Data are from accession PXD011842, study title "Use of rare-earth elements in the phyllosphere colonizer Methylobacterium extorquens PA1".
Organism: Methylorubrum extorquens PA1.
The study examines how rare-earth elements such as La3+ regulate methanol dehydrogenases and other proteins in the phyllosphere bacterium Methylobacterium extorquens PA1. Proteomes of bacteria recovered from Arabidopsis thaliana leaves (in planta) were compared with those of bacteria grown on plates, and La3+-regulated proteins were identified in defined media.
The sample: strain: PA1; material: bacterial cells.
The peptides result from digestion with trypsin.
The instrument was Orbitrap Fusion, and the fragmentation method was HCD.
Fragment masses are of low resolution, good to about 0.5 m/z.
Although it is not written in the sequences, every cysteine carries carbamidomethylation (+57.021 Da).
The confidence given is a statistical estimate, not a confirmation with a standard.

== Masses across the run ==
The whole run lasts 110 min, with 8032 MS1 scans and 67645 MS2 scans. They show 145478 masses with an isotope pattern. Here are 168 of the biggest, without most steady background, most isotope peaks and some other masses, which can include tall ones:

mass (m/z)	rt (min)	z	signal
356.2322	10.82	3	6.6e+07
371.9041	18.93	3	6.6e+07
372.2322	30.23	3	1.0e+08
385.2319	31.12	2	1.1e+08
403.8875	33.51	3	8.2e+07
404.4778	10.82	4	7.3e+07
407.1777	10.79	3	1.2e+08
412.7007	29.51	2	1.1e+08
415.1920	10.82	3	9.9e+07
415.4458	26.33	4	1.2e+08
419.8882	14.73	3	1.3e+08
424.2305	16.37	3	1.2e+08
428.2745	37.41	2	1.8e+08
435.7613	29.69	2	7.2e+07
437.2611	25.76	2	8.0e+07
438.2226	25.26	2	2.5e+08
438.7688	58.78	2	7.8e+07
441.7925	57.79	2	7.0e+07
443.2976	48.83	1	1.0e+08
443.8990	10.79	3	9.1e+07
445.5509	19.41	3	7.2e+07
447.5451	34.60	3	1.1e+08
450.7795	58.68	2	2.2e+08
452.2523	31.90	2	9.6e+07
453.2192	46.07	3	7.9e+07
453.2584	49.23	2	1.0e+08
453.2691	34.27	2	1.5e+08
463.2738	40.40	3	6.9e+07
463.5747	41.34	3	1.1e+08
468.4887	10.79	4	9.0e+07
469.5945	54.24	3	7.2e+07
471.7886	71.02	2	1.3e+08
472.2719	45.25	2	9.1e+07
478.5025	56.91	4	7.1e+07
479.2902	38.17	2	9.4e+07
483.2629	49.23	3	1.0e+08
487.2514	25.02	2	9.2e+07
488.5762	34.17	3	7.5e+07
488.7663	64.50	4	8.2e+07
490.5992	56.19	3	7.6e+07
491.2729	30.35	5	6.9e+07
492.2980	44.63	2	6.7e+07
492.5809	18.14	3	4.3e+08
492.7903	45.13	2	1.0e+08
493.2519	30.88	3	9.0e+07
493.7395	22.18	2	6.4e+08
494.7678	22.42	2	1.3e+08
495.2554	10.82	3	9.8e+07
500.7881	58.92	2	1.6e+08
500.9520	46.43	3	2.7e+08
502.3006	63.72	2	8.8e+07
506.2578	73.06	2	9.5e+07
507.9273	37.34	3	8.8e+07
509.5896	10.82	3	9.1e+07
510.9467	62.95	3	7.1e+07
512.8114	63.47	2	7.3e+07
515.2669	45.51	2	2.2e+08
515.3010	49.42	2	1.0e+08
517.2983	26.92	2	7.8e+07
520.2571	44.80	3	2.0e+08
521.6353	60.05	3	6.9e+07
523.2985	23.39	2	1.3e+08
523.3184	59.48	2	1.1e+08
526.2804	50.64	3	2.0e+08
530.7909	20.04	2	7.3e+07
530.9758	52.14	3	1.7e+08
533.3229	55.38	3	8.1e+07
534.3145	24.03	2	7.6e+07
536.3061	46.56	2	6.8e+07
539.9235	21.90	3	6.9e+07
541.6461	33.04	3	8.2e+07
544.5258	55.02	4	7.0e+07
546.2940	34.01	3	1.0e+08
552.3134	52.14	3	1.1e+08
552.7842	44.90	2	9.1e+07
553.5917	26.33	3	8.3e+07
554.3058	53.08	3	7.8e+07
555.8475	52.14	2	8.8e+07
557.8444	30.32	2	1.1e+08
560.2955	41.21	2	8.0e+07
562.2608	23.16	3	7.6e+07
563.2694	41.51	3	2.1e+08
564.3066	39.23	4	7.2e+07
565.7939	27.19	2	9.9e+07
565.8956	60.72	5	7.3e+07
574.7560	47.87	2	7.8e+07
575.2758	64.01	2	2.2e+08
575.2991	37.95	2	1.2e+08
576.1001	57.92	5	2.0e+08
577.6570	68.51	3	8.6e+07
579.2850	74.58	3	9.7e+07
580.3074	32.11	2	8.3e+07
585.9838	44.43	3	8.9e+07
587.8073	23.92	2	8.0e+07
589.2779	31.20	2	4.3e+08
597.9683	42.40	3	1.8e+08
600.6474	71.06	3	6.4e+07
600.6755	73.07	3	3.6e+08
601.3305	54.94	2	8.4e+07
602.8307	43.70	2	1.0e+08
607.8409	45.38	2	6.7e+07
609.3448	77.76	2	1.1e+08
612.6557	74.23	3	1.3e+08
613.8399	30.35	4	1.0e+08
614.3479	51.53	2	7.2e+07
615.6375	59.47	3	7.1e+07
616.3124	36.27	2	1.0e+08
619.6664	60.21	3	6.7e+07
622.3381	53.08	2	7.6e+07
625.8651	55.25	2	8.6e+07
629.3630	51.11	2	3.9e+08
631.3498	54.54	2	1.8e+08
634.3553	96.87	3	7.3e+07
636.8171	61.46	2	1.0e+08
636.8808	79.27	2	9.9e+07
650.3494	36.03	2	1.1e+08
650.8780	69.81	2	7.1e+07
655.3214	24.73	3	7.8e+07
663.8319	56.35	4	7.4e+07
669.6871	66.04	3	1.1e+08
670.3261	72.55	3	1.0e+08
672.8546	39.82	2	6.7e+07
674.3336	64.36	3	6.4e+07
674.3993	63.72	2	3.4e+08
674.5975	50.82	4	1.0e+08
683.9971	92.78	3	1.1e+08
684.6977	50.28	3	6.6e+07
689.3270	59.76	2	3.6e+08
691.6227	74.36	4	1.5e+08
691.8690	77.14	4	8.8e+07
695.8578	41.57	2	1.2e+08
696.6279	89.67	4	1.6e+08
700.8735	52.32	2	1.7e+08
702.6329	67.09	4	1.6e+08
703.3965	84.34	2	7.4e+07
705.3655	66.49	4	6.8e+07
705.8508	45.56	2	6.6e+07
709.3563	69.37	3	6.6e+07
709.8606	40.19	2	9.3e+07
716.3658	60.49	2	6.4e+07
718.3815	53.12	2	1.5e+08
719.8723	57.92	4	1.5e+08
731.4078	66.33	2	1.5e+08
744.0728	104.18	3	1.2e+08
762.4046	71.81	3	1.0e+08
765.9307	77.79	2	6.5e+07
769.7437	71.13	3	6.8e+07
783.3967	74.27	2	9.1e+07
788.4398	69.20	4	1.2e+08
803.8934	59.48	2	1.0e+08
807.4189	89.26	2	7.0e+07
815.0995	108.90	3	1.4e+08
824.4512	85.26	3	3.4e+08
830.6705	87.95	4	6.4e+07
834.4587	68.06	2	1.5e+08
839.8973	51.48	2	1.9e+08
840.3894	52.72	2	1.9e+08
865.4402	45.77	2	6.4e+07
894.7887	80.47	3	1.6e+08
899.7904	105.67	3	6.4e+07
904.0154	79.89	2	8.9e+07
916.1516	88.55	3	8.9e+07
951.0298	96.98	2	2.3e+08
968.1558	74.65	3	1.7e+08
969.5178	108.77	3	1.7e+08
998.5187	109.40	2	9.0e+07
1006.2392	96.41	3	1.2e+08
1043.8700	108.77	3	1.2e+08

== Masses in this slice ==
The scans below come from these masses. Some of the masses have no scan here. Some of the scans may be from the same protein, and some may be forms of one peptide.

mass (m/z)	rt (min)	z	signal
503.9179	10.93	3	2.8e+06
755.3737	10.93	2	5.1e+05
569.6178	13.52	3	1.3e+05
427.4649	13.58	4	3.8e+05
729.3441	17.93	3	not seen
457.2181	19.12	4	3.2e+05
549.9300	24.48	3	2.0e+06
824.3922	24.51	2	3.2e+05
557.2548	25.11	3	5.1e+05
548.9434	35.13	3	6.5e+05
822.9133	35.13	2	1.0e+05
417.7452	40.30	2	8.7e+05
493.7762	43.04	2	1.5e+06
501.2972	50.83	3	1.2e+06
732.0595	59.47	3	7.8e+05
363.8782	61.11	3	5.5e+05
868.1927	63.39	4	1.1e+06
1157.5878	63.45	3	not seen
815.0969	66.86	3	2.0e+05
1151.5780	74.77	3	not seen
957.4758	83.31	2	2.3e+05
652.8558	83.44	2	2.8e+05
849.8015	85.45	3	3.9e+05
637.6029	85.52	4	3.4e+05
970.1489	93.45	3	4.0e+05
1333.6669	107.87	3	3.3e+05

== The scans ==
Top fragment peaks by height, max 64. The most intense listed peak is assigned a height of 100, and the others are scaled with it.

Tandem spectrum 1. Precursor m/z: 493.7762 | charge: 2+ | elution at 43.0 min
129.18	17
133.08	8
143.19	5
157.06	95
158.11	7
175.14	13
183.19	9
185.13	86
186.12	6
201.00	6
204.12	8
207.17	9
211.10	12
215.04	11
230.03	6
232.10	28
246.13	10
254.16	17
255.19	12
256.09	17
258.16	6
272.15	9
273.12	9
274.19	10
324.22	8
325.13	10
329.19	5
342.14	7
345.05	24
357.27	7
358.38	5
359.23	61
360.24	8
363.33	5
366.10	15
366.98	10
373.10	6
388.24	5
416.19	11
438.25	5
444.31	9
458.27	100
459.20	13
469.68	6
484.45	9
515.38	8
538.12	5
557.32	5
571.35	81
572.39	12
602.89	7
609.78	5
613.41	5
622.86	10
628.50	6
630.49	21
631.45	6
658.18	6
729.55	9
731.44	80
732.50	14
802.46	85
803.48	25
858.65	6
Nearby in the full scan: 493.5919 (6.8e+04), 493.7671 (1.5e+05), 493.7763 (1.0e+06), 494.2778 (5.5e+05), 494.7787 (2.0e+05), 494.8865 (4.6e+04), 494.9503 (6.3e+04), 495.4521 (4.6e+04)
Assignments:
- 175.14: y(1) +R
- 272.15: y(2) +P
- 359.23: y(3) +S
- 458.27: y(4) +V
- 571.35: y(5) +L
- 731.44: y(6) +C
- 366.10: y(6)++
- 802.46: y(7) +A
- 185.13: b(2) +AL
- 256.09: b(3) +A
- 416.19: b(4) +C
- 254.16: y(2)-H2O
- 342.14: y(3)-NH3
- 388.24: a(4)
- 157.06: a(2) or y(1)-H2O
- 360.24: y(3) isotope
- 459.20: y(4) isotope
- 572.39: y(5) isotope
- 732.50: y(6) isotope
- 803.48: y(7) isotope
Plausible peptides:
  ALACLVSPR, almost certain, 99%

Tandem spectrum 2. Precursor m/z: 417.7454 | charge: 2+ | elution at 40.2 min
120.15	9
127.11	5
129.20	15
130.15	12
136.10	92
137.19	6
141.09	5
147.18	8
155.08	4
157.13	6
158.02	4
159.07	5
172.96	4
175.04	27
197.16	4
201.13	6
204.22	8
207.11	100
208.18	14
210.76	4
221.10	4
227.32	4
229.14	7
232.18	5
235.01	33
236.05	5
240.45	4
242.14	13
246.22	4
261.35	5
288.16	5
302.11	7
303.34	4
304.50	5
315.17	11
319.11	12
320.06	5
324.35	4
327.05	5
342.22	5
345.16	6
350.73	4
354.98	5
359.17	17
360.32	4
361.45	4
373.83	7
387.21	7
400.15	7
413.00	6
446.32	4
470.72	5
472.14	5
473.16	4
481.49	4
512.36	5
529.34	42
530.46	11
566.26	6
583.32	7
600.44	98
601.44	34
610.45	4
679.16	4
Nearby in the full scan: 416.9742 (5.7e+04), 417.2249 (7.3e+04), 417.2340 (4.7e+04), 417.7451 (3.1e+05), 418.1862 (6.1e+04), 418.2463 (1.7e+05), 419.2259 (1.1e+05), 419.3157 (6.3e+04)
Assignments:
- 175.04: y(1) +R
- 246.22: y(2) +A
- 359.17: y(3) +L
- 529.34: y(5) +GL
- 600.44: y(6) +A
- 235.01: b(2) +AY
- 583.32: y(6)-NH3
- 288.16: b(3)-H2O
- 345.16: b(4)-H2O
- 207.11: a(2)
- 136.10: immonium Y
- 360.32: y(3) isotope
- 530.46: y(5) isotope
- 601.44: y(6) isotope
Plausible peptides:
  AYAGLLAR, almost certain, 99%

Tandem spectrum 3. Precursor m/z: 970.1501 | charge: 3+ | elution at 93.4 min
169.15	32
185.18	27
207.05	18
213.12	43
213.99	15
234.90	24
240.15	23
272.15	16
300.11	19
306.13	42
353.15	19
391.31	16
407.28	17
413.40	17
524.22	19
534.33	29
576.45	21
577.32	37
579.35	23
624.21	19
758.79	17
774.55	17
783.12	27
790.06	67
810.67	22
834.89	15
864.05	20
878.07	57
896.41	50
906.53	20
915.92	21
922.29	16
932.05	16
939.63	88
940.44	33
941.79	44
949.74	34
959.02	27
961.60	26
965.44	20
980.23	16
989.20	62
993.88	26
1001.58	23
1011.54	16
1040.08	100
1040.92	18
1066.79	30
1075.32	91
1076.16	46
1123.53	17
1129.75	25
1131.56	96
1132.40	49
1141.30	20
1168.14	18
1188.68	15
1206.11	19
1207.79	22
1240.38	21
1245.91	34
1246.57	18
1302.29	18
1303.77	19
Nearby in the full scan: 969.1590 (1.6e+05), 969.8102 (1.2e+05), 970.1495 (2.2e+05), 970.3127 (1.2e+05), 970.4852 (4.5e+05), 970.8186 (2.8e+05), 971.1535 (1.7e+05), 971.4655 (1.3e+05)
Assignments:
- 407.28: y(3) +MTR
- 577.32: y(5) +AV
- 790.06: y(15)++
- 896.41: y(17)++ +PD
- 939.63: y(18)++ +S
- 989.20: y(19)++ +V
- 1075.32: y(21)++ +AT
- 1131.56: y(22)++ +L
- 1245.91: y(24)++ +DL
- 1302.29: y(25)++ +I
- 915.92: y(27)+++ +AA
- 306.13: b(3) +YAA
- 534.33: b(5) +ID
- 207.05: a(2)
Plausible peptides:
  YAAIDLLATVSPDGGTDRDTLADAVMTR, highly likely, 90%

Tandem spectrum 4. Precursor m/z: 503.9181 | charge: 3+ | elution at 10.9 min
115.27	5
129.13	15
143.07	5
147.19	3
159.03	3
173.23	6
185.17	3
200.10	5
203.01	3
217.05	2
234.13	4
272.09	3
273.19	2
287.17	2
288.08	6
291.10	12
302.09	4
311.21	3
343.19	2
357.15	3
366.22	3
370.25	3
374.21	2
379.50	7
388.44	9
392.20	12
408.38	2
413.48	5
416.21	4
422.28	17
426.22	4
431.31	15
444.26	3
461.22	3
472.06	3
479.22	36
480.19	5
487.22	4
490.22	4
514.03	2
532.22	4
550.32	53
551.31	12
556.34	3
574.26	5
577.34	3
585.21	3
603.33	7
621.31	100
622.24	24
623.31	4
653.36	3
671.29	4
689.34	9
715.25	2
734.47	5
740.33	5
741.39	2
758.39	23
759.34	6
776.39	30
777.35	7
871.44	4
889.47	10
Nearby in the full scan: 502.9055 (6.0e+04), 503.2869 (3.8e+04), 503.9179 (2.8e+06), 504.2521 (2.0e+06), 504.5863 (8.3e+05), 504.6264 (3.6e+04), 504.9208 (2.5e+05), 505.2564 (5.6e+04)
Assignments:
- 147.19: y(1) +K
- 234.13: y(2) +S
- 291.10: y(3) +G
- 392.20: y(4) +T
- 479.22: y(5) +S
- 550.32: y(6) +A
- 621.31: y(7) +A
- 734.47: y(8) +I
- 200.10: b(2) +AK
- 287.17: b(3) +S
- 416.21: b(4) +E
- 487.22: b(5) +A
- 574.26: b(6) +S
- 689.34: b(7) +D
- 776.39: b(8) +S
- 388.44: b(8)++
- 889.47: b(9) +I
- 129.13: y(1)-H2O
- 374.21: y(4)-H2O
- 461.22: y(5)-H2O
- 532.22: y(6)-H2O
- 671.29: b(7)-H2O
- 758.39: b(8)-H2O
- 871.44: b(9)-H2O
- 480.19: y(5) isotope
- 551.31: y(6) isotope
- 622.24: y(7) isotope
- 777.35: b(8) isotope
Plausible peptides:
  AKSEASDSIAASTGSK, almost certain, 99%

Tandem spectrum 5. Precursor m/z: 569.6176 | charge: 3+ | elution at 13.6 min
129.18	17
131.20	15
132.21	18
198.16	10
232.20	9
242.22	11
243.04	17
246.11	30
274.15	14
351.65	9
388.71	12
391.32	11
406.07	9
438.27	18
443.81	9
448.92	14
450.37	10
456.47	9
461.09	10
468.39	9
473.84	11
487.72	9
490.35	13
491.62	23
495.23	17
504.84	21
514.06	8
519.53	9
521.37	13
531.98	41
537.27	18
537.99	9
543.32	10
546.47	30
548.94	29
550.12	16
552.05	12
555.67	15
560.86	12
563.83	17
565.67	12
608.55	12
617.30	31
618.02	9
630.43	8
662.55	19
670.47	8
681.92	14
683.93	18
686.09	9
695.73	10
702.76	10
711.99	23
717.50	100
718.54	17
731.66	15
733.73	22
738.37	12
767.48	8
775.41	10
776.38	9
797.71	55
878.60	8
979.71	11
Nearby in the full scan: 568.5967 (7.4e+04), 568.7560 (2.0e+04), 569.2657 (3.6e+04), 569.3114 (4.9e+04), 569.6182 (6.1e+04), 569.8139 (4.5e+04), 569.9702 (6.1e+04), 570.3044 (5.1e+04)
Assignments:
- 246.11: y(2) +AR
- 543.32: y(5) +PAE
- 548.94: y(11)++
- 617.30: y(12)++ +H
- 681.92: y(13)++ +E
- 717.50: y(14)++ +A
- 797.71: y(15)++ +C
- 274.15: b(2) +IC
- 731.66: b(14)++
- 878.60: b(8)-NH3
- 531.98: y(15)+++ or b(10)++
- 563.83: prec-H2O+++
Plausible peptides:
  ICAEHGARPATPAEAR, almost certain, 99%

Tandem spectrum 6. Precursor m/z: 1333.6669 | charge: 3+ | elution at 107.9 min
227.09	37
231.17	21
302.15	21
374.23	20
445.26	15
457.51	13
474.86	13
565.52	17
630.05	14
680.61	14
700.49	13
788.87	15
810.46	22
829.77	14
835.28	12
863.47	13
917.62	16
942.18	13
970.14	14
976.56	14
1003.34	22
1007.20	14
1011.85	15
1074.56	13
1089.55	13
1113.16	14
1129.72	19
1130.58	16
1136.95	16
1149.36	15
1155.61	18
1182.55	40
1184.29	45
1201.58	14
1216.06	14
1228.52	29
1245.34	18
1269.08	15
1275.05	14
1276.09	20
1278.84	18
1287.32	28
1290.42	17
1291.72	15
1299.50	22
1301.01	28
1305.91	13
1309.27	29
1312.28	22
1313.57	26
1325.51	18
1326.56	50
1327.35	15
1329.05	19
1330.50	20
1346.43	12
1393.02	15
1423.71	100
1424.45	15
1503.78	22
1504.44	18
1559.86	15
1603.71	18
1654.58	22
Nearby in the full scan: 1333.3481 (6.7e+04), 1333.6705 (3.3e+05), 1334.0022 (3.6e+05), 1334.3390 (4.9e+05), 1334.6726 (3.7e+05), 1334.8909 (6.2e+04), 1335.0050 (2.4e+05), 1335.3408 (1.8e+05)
Assignments:
- 917.62: y(7)
- 1129.72: y(9) +PD
- 565.52: y(9)++
- 1228.52: y(10) +V
- 810.46: y(13)++ +IDY
- 1182.55: y(20)++
- 1275.05: y(22)++ +GQ
- 1325.51: y(23)++ +T
- 1423.71: y(25)++ +PV
- 1559.86: y(27)++ +LC
- 1603.71: y(28)++ +S
- 445.26: y(4)-NH3
- 231.17: b(2)-H2O
- 302.15: b(3)-H2O
- 863.47: b(8)-H2O
- 976.56: b(9)-H2O
- 1130.58: y(9) isotope
Plausible peptides:
  FTAPEFTSLCPVTGQPDFATLVIDYVPDRWLVESK, highly likely, 90%

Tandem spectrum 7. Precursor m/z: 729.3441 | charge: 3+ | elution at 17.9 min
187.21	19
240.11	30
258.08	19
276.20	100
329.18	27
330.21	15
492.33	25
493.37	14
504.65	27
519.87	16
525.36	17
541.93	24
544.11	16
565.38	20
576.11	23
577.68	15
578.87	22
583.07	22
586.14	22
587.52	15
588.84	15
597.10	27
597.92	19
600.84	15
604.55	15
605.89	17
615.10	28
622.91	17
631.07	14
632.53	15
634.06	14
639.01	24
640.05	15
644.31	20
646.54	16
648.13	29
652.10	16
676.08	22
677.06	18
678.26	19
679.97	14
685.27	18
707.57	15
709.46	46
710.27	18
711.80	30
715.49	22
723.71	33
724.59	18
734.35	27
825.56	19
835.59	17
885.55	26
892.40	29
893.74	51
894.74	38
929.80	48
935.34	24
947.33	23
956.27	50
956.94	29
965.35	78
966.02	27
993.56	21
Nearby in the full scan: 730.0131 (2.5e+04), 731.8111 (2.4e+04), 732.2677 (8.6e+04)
Assignments:
- 276.20: y(2) +TR
- 492.33: y(4) +TD
- 734.35: y(7) +GGQ
- 892.40: y(9) +GT
- 993.56: y(10) +T
- 825.56: y(16)++
- 893.74: y(17)++ +H
- 929.80: y(18)++ +A
- 965.35: y(19)++ +A
- 329.18: b(3) +[+43.0058]-TIA
- 956.27: b(19)++
- 240.11: b(2)-H2O
- 639.01: b(12)-H2O++
- 258.08: b(2) or y(2)-H2O
- 723.71: prec-H2O+++
Plausible peptides:
  [+43.0058]-TIAAHREGEGQTGTGGQTDTR, more likely than not, 75%

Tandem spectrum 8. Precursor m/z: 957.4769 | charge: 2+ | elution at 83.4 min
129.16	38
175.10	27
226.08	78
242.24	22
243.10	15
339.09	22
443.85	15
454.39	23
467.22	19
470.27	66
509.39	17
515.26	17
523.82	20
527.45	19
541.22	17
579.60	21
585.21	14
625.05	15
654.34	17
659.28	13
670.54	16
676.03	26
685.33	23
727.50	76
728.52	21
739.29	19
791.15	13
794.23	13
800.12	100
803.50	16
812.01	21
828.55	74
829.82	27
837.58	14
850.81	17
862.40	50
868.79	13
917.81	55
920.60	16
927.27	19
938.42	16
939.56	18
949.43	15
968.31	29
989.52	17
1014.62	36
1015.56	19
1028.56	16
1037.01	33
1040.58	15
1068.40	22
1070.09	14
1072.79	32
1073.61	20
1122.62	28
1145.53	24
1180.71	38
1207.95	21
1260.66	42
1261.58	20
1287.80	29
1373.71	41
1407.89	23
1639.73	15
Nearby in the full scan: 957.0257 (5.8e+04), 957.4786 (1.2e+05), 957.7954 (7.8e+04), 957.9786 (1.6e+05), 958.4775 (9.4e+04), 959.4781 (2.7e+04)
Assignments:
- 175.10: y(1) +R
- 470.27: y(4) +PVV
- 670.54: y(6) +AE
- 727.50: y(7) +G
- 828.55: y(8) +T
- 1014.62: y(9) +W
- 1145.53: y(10) +M
- 1260.66: y(11) +D
- 1373.71: y(12) +L
- 800.12: y(14)++ +PQ
- 541.22: b(5)
- 654.34: b(6) +L
- 1068.40: b(9)-H2O
- 728.52: y(7) isotope
- 1015.56: y(9) isotope
- 1261.58: y(11) isotope
Plausible peptides:
  SLDPQLDMWTGAEPVVR, almost certain, 99%

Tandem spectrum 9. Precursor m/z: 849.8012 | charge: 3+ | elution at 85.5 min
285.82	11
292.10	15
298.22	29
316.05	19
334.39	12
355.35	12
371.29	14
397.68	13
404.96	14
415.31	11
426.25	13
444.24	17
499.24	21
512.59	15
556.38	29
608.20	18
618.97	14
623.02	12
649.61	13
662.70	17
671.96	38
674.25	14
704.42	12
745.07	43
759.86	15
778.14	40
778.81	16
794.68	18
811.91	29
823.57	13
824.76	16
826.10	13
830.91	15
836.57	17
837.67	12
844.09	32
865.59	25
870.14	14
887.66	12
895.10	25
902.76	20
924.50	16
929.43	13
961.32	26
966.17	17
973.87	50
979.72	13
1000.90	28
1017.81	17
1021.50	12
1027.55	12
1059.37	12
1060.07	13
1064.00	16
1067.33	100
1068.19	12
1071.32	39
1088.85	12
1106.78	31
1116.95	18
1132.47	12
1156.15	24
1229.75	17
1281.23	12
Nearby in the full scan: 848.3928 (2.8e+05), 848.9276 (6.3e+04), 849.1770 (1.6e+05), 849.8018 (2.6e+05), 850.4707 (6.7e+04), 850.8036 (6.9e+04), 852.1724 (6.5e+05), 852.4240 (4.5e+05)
Assignments:
- 794.68: y(7)
- 865.59: y(8) +A
- 1106.78: y(10) +QI
- 895.10: y(16)++
- 973.87: y(18)++ +GT
- 1067.33: y(20)++ +GE
- 1116.95: y(21)++ +V
- 745.07: y(21)+++
- 778.14: y(22)+++ +V
- 811.91: y(23)+++ +T
- 415.31: b(4)
- 887.66: b(9)
- 1229.75: b(12) +IDN
- 671.96: b(13)++ +L
- 1088.85: y(10)-H2O
- 298.22: b(3)-H2O
- 844.09: prec-H2O+++
Plausible peptides:
  DTVVGEGTKIDNLVQIAHNVVIGR, almost certain, 99%

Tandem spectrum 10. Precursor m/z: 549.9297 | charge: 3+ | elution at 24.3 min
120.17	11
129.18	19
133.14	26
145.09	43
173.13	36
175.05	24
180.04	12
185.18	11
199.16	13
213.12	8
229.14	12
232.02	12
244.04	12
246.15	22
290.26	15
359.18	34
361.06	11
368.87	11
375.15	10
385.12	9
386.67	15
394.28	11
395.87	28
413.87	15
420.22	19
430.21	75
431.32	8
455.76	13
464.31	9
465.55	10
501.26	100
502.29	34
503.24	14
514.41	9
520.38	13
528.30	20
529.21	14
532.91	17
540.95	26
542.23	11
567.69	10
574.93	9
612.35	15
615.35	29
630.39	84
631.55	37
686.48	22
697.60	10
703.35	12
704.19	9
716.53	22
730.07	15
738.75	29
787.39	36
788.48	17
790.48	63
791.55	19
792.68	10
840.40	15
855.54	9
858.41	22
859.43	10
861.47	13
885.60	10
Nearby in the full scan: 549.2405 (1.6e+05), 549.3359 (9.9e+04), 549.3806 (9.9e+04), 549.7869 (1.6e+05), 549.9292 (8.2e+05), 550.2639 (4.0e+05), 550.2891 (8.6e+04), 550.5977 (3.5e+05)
Assignments:
- 175.05: y(1) +R
- 246.15: y(2) +A
- 359.18: y(3) +I
- 430.21: y(4) +A
- 501.26: y(5) +A
- 630.39: y(6) +E
- 790.48: y(7) +C
- 395.87: y(7)++
- 861.47: y(8) +A
- 738.75: y(15)++
- 173.13: b(2) +TA
- 787.39: b(9)
- 394.28: b(9)++
- 858.41: b(10) +A
- 229.14: y(2)-NH3
- 612.35: y(6)-H2O
- 145.09: a(2)
- 631.55: y(6) isotope
- 788.48: b(9) isotope
- 791.55: y(7) isotope
- 859.43: b(10) isotope
Plausible peptides:
  TADGKGDAAACEAAIAR, almost certain, 99%

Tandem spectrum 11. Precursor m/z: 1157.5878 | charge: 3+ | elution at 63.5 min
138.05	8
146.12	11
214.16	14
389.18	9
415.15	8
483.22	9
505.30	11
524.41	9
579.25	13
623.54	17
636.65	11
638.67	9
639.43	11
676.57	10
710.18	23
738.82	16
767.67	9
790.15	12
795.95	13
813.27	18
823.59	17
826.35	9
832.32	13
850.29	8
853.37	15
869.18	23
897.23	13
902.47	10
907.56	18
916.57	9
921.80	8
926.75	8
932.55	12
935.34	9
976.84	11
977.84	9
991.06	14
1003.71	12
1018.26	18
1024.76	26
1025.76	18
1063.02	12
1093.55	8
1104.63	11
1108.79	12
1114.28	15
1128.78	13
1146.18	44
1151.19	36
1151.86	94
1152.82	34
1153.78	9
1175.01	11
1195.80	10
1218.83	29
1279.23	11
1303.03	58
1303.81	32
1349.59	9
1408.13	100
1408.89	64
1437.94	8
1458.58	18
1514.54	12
Assignments:
- 853.37: y(7)
- 991.06: y(17)++
- 1303.03: y(24)++
- 869.18: y(24)+++
- 1408.13: y(26)++ +PL
- 1458.58: y(27)++ +T
- 907.56: y(8)-NH3
- 639.43: b(6)-NH3
- 1104.63: b(11)-NH3
- 1218.83: b(12) or y(22)++
- 1151.19: prec-H2O+++
Plausible peptides:
  QLGQQTPLPASPEAAQLDRVPNPHADTDYLAR isolated at M+1, highly likely, 85%

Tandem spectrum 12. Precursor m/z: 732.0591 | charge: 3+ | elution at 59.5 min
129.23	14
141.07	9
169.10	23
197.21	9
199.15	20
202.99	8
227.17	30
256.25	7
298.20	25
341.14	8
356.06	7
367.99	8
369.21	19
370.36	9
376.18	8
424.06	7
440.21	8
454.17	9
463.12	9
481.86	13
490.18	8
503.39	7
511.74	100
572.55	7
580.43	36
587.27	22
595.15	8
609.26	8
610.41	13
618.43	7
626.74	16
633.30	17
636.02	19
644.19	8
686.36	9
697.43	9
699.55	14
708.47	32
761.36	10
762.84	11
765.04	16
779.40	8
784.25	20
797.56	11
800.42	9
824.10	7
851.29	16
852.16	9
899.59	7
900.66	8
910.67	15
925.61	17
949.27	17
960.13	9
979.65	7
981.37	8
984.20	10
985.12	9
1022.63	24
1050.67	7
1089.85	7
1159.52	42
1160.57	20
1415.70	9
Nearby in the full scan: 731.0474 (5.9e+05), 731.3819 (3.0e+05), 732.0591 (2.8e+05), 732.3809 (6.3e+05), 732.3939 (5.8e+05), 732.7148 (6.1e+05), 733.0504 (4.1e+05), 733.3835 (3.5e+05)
Assignments:
- 697.43: y(7)
- 899.59: y(9) +DS
- 1159.52: y(11) +PY
- 580.43: y(11)++
- 644.19: y(12)++ +Q
- 1415.70: y(14) +GA
- 708.47: y(14)++
- 765.04: y(15)++ +L
- 800.42: y(16)++ +A
- 851.29: y(17)++ +T
- 900.66: y(18)++ +V
- 949.27: y(19)++ +P
- 633.30: y(19)+++
- 227.17: b(2) +LL
- 298.20: b(3) +A
- 779.40: b(8)
- 910.67: b(19)++
- 256.25: y(2)-H2O
- 609.26: y(6)-NH3
- 699.55: y(14)-H2O++
- 199.15: a(2)
- 1160.57: y(11) isotope
Plausible peptides:
  LLAPVTALGAQPYDSAGHGTVR, almost certain, 99%

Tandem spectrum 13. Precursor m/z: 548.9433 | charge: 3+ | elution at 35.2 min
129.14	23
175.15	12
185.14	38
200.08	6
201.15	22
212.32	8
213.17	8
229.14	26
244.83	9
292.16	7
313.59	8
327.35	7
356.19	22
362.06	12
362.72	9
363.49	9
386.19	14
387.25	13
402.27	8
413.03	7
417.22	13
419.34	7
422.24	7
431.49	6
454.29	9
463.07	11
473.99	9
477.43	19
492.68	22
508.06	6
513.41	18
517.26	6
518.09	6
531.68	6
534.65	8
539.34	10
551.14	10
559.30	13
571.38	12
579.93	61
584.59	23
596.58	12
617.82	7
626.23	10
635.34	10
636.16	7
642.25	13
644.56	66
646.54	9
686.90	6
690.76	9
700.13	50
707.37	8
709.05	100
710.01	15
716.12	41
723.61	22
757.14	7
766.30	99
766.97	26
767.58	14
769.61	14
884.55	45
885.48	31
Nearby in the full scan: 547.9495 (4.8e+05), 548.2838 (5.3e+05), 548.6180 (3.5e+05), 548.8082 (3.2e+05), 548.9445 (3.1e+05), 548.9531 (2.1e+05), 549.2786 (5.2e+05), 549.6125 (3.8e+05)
Assignments:
- 175.15: y(1) +R
- 417.22: y(3) +IE
- 508.06: y(8)++
- 579.93: y(10)++ +GS
- 709.05: y(12)++ +EE
- 766.30: y(13)++ +D
- 229.14: b(2) +LD
- 201.15: a(2)
- 644.56: y(11)++ or y(5)
Plausible peptides:
  LDEEGSRDVQVIER, almost certain, 98%

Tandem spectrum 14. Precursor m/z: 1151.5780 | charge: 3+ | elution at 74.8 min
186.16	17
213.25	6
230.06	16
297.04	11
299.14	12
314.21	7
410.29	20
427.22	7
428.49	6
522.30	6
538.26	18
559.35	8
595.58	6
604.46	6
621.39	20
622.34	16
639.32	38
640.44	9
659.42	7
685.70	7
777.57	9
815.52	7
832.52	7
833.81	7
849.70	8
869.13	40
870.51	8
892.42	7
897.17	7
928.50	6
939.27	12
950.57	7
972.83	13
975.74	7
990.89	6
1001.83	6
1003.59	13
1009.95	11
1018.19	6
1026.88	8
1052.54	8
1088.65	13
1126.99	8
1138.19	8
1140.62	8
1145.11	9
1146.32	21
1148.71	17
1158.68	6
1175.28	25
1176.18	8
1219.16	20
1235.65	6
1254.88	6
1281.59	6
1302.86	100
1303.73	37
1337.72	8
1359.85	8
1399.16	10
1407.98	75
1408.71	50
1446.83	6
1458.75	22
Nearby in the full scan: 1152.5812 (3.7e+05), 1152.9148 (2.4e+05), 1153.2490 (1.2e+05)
Assignments:
- 522.30: y(4)
- 427.22: y(7)++ +DTD
- 1158.68: y(10) +PHA
- 870.51: y(15)++
- 990.89: y(17)++ +QL
- 1175.28: y(21)++
- 1302.86: y(24)++ +PAS
- 869.13: y(24)+++
- 1407.98: y(26)++ +PL
- 972.83: y(27)+++ +T
- 410.29: b(4)
- 538.26: b(5) +Q
- 639.32: b(6) +T
- 849.70: b(8) +PL
- 1408.71: b(27)++
- 1140.62: y(10)-H2O
- 621.39: b(6)-H2O
- 832.52: b(8)-NH3
- 928.50: b(9)-H2O
- 640.44: b(6) isotope
Plausible peptides:
  [-17.0265]-QLGQQTPLPASPEAAQLDRVPNPHADTDYLAR, highly likely, 90%

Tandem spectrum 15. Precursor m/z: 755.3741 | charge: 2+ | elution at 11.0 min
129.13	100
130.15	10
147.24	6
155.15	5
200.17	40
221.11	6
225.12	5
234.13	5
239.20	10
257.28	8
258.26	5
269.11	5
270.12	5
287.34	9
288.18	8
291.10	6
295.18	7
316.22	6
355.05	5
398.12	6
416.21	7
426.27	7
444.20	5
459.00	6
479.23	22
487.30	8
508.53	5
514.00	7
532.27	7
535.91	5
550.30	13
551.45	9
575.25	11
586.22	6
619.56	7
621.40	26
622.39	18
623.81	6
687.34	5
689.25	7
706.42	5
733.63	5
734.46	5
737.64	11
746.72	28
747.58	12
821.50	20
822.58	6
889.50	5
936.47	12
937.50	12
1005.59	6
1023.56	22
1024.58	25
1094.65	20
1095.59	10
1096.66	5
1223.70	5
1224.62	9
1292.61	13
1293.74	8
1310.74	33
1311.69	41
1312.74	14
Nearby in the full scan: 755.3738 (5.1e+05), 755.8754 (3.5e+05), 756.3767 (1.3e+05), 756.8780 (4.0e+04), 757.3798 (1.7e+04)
Same neutral mass as scan 4, in a different charge state and at about the same time. The peaks in common include scan 4's b(9), y(1), y(2), y(3), y(5), y(6), y(7) and y(8).
Assignments:
- 147.24: y(1) +K
- 234.13: y(2) +S
- 291.10: y(3) +G
- 479.23: y(5) +ST
- 550.30: y(6) +A
- 621.40: y(7) +A
- 734.46: y(8) +I
- 821.50: y(9) +S
- 936.47: y(10) +D
- 1023.56: y(11) +S
- 1094.65: y(12) +A
- 1223.70: y(13) +E
- 1310.74: y(14) +S
- 200.17: b(2) +AK
- 287.34: b(3) +S
- 416.21: b(4) +E
- 487.30: b(5) +A
- 689.25: b(7) +SD
- 889.50: b(9) +SI
- 129.13: y(1)-H2O
- 532.27: y(6)-H2O
- 1005.59: y(11)-H2O
- 1292.61: y(14)-H2O
- 269.11: b(3)-H2O
- 270.12: b(3)-NH3
- 398.12: b(4)-H2O
- 746.72: prec-H2O++
- 822.58: y(9) isotope
- 1095.59: y(12) isotope
- 1293.74: y(14)-H2O isotope
Plausible peptides:
  AKSEASDSIAASTGSK, almost certain, 99%

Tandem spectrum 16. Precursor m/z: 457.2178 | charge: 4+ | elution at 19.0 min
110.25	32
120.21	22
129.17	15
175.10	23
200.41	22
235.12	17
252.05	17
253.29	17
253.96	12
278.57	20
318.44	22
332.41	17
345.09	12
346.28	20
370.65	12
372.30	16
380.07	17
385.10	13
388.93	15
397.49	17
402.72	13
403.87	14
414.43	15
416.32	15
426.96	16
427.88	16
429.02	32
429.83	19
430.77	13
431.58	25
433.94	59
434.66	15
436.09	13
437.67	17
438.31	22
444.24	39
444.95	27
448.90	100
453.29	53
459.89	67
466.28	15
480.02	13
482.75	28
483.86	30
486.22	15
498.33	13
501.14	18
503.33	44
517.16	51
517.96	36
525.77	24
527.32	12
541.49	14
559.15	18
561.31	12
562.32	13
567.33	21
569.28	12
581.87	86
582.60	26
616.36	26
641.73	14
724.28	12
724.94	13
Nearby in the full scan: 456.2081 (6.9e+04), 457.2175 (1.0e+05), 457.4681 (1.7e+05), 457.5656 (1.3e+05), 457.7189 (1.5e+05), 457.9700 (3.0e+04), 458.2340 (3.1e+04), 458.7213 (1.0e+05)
Assignments:
- 175.10: y(1) +R
- 459.89: y(8)++
- 517.16: y(9)++ +D
- 581.87: y(10)++ +E
- 433.94: y(11)+++ +H
- 252.05: b(2) +NH
- 380.07: b(4) +GA
- 527.32: b(5) +F
- 235.12: b(2)-NH3
- 110.25: immonium H
- 120.21: immonium F
Plausible peptides:
  NHGAFHEDCTVGIGRR, almost certain, 99%

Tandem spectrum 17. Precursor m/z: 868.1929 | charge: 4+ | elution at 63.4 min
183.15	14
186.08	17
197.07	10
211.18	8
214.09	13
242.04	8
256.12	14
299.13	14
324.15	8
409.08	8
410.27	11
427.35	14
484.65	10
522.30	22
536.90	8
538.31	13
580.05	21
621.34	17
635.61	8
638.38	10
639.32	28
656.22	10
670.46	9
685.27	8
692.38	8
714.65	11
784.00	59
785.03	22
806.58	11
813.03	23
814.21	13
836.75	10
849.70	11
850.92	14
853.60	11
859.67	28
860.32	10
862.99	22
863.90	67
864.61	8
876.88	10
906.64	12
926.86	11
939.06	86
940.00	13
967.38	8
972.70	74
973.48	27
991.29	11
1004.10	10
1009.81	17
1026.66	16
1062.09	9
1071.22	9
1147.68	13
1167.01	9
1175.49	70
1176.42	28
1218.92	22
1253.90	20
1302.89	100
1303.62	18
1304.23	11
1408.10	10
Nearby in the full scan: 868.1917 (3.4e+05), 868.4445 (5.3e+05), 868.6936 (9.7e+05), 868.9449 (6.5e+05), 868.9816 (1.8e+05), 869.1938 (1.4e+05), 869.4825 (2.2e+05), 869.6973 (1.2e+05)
Compared with scan 14, this peptide measures about 17.03 Da heavier. The peaks in common include scan 14's y(4), y(17)++, y(21)++, y(24)++ and y(27)+++. Moved by the same mass: that scan's b(4) to 427.35.
Assignments:
- 522.30: y(4)
- 853.60: y(7) +DTD
- 580.05: y(10)++ +PHA
- 685.27: y(12)++ +PN
- 991.29: y(17)++
- 1026.66: y(18)++ +A
- 1062.09: y(19)++ +A
- 1175.49: y(21)++ +PE
- 784.00: y(21)+++
- 836.75: y(23)+++ +AS
- 1302.89: y(24)++ +P
- 939.06: y(26)+++ +PL
- 972.70: y(27)+++ +T
- 242.04: b(2) +QL
- 299.13: b(3) +G
- 427.35: b(4) +Q
- 410.27: b(4)-NH3
- 538.31: b(5)-NH3
- 638.38: b(6)-H2O
- 639.32: b(6)-NH3
- 1147.68: b(22)-H2O++
- 813.03: y(22)+++ or y(14)++
- 849.70: b(24)+++ or b(8)-NH3
- 906.64: y(25)+++ or y(8)-H2O
- 1218.92: y(22)++ or b(12)
- 863.90: prec-H2O++++
Plausible peptides:
  QLGQQTPLPASPEAAQLDRVPNPHADTDYLAR, almost certain, 99%

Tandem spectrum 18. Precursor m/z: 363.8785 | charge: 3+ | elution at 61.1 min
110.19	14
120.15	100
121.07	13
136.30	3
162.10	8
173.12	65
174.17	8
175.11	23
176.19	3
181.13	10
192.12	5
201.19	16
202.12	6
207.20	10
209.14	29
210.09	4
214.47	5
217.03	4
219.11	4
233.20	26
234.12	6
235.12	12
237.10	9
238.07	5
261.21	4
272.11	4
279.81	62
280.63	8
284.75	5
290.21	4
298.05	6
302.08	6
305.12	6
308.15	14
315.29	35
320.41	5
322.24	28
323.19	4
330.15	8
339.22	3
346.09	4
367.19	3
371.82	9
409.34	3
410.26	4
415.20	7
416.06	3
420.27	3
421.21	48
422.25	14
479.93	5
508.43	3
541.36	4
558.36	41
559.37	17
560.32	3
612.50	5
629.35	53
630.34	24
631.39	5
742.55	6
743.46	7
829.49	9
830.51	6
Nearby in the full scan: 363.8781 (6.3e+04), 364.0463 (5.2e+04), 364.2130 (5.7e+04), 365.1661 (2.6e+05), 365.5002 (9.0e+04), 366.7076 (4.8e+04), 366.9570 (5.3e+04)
Assignments:
- 175.11: y(1) +R
- 322.24: y(2) +F
- 421.21: y(3) +V
- 558.36: y(4) +H
- 279.81: y(4)++
- 629.35: y(5) +A
- 315.29: y(5)++
- 742.55: y(6) +L
- 371.82: y(6)++
- 829.49: y(7) +S
- 415.20: y(7)++
- 261.21: b(2) +LF
- 305.12: y(2)-NH3
- 330.15: b(3)-H2O
- 233.20: a(2)
- 110.19: immonium H
- 120.15: immonium F
- 422.25: y(3) isotope
- 559.37: y(4) isotope
- 630.34: y(5) isotope
Plausible peptides:
  LFSLAHVFR, almost certain, 99%

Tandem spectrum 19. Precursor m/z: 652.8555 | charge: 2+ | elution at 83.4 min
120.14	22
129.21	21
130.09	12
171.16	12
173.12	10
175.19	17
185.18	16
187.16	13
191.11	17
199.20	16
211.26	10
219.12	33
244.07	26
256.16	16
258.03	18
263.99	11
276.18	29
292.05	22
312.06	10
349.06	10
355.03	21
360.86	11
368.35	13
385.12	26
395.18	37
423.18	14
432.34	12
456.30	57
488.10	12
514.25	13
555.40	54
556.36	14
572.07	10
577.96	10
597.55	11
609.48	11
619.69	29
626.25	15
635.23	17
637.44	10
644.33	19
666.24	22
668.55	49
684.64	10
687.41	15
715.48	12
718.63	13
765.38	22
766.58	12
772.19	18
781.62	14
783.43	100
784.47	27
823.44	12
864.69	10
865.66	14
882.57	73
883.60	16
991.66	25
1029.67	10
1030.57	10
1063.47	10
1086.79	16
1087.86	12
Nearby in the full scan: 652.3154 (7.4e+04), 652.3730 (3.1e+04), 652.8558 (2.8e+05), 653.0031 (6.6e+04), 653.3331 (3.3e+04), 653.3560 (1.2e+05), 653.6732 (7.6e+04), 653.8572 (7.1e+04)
Assignments:
- 175.19: y(1) +R
- 456.30: y(4) +APL
- 555.40: y(5) +V
- 668.55: y(6) +L
- 783.43: y(7) +D
- 882.57: y(8) +V
- 1029.67: y(9) +F
- 1086.79: y(10) +G
- 219.12: b(2) +MS
- 276.18: b(3) +G
- 423.18: b(4) +F
- 637.44: b(6) +VD
- 258.03: b(3)-H2O
- 191.11: a(2)
- 395.18: a(4)
- 120.14: immonium F
- 556.36: y(5) isotope
- 784.47: y(7) isotope
- 883.60: y(8) isotope
- 1087.86: y(10) isotope
Plausible peptides:
  MSGFVDLVAPLR, almost certain, 99%

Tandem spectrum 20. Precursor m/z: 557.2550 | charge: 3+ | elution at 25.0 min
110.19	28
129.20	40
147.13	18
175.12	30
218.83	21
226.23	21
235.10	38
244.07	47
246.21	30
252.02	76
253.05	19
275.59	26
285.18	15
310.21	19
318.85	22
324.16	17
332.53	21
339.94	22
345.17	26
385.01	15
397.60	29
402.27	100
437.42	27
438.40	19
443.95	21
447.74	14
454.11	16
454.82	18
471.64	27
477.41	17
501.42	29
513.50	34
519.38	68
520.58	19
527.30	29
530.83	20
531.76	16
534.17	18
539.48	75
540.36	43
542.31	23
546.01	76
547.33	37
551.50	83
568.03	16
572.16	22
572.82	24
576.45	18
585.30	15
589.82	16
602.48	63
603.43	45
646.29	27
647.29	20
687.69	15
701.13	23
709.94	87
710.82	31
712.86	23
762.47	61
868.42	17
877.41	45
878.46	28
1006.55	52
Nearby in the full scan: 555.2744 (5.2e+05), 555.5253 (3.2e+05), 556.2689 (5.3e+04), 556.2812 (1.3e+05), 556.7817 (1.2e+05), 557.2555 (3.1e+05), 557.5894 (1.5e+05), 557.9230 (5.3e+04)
Against scan 16, this peptide measures about 156.10 Da lighter. Recurring here: that scan's b(2), b(5) and y(1).
Assignments:
- 175.12: y(1) +R
- 345.17: y(3) +IG
- 402.27: y(4) +G
- 501.42: y(5) +V
- 602.48: y(6) +T
- 762.47: y(7) +C
- 877.41: y(8) +D
- 1006.55: y(9) +E
- 709.94: y(13)++
- 519.38: y(14)+++ +H
- 252.02: b(2) +NH
- 527.30: b(5) +GAF
- 235.10: b(2)-NH3
- 576.45: b(10)-H2O++
- 454.82: b(8)++ or y(12)+++
- 585.30: b(10)++ or y(6)-NH3
- 646.29: b(6)-H2O or y(11)++
- 551.50: prec-H2O+++
- 110.19: immonium H
- 878.46: y(8) isotope
Plausible peptides:
  NHGAFHEDCTVGIGR, almost certain, 99%

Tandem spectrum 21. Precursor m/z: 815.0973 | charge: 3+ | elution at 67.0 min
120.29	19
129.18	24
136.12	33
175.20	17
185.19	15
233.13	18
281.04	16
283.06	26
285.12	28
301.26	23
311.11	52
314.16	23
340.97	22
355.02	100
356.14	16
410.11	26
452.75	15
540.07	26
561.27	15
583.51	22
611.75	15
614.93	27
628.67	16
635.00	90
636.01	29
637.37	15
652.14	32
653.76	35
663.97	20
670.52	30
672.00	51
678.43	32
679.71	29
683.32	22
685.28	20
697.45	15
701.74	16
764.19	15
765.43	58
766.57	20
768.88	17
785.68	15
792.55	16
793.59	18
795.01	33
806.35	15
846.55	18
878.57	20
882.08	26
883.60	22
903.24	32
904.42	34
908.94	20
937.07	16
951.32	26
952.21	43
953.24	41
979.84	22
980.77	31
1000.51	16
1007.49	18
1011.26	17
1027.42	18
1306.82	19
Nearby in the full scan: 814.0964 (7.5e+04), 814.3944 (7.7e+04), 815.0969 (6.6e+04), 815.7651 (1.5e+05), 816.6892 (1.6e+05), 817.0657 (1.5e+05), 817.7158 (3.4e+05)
Assignments:
- 175.20: y(1) +R
- 678.43: y(6)
- 765.43: y(7) +S
- 878.57: y(8) +L
- 653.76: y(13)++
- 903.24: y(18)++
- 311.11: b(2) +FY
- 697.45: b(13)++
- 883.60: b(17)++
- 1007.49: b(9)-NH3
- 283.06: a(2)
- 136.12: immonium Y
- 766.57: y(7) isotope
Plausible peptides:
  FYITNSGLQNPTGATLSPVAVHR, highly likely, 90%

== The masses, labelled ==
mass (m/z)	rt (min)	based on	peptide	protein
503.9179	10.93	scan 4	AKSEASDSIAASTGSK	Uncharacterized protein (A0AAX3WGW8)
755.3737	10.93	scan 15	AKSEASDSIAASTGSK	Uncharacterized protein (A0AAX3WGW8)
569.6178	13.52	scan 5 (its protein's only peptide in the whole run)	ICAEHGARPATPAEAR	3-keto-5-aminohexanoate cleavage protein (A0A1S1P4Q5) (rests on one peptide)
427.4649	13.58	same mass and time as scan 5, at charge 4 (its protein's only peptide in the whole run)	ICAEHGARPATPAEAR	3-keto-5-aminohexanoate cleavage protein (A0A1S1P4Q5) (rests on one peptide)
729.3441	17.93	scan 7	[+43.0058]-TIAAHREGEGQTGTGGQTDTR (uncertain)	Uncharacterized protein (A0AAX3WGW8), if the peptide is right
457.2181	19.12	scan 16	NHGAFHEDCTVGIGRR	queF
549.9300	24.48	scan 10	TADGKGDAAACEAAIAR	Uncharacterized protein (A0AAX3WGW8)
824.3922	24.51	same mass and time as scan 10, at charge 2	TADGKGDAAACEAAIAR	Uncharacterized protein (A0AAX3WGW8)
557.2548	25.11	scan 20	NHGAFHEDCTVGIGR	queF
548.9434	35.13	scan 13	LDEEGSRDVQVIER	ubiB
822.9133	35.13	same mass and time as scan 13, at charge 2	LDEEGSRDVQVIER	ubiB
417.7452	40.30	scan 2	AYAGLLAR	lpxD
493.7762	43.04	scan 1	ALACLVSPR	lpxD
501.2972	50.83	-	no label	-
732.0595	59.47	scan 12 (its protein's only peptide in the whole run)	LLAPVTALGAQPYDSAGHGTVR	Probable branched-chain-amino-acid aminotransferase (A0A2N9ALF4) (rests on one peptide)
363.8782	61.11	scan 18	LFSLAHVFR	EF-P lysine aminoacylase GenX (A0A1S1P1V8)
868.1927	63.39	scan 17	QLGQQTPLPASPEAAQLDRVPNPHADTDYLAR	queF
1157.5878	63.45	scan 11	QLGQQTPLPASPEAAQLDRVPNPHADTDYLAR isolated at M+1	queF
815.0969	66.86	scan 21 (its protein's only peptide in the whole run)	FYITNSGLQNPTGATLSPVAVHR	8-amino-7-oxononanoate synthase (A0AAX3WLV9) (rests on one peptide)
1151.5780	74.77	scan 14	[-17.0265]-QLGQQTPLPASPEAAQLDRVPNPHADTDYLAR	queF
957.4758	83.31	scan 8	SLDPQLDMWTGAEPVVR	ubiB
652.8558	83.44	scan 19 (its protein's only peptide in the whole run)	MSGFVDLVAPLR	AlgX/AlgJ SGNH hydrolase-like domain-containing protein (A0A1S1NZP3) (rests on one peptide)
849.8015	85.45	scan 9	DTVVGEGTKIDNLVQIAHNVVIGR	lpxD
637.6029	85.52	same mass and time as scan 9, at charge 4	DTVVGEGTKIDNLVQIAHNVVIGR	lpxD
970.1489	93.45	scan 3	YAAIDLLATVSPDGGTDRDTLADAVMTR	EF-P lysine aminoacylase GenX (A0A1S1P1V8)
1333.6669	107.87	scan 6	FTAPEFTSLCPVTGQPDFATLVIDYVPDRWLVESK	queF

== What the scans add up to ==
- Scans 1, 2 and 9: 3 peptides of UDP-3-O-acylglucosamine N-acyltransferase (lpxD, A9W4H0, Methylorubrum extorquens). These scans cover residues 67-75, 95-102 and 240-263 of its 351 residues.
- Scans 3 and 18: 2 peptides of EF-P lysine aminoacylase GenX (BK022_25730, A0A1S1P1V8, Methylorubrum extorquens). These scans cover residues 96-104 and 176-203 of its 352 residues.
- Scans 4, 10 and 15: 2 peptides of Uncharacterized protein (KEC54_25995, A0AAX3WGW8, Methylorubrum extorquens). These scans cover residues 38-53 and 103-119 of its 128 residues. Scan 7 may belong here too.
- Scans 6, 11, 14, 16, 17 and 20: 4 peptides of NADPH-dependent 7-cyano-7-deazaguanine reductase (queF, A9W6G8, Methylorubrum extorquens). These scans cover residues 10-76 and 87-102 of its 153 residues.
- Scans 8 and 13: 2 peptides of Ubiquinone biosynthesis protein, putative 2-polyprenylphenol 6-hydroxylase (ubiB, A0A2N9ALX5, Methylorubrum extorquens). These scans cover residues 419-435 and 479-492 of its 521 residues.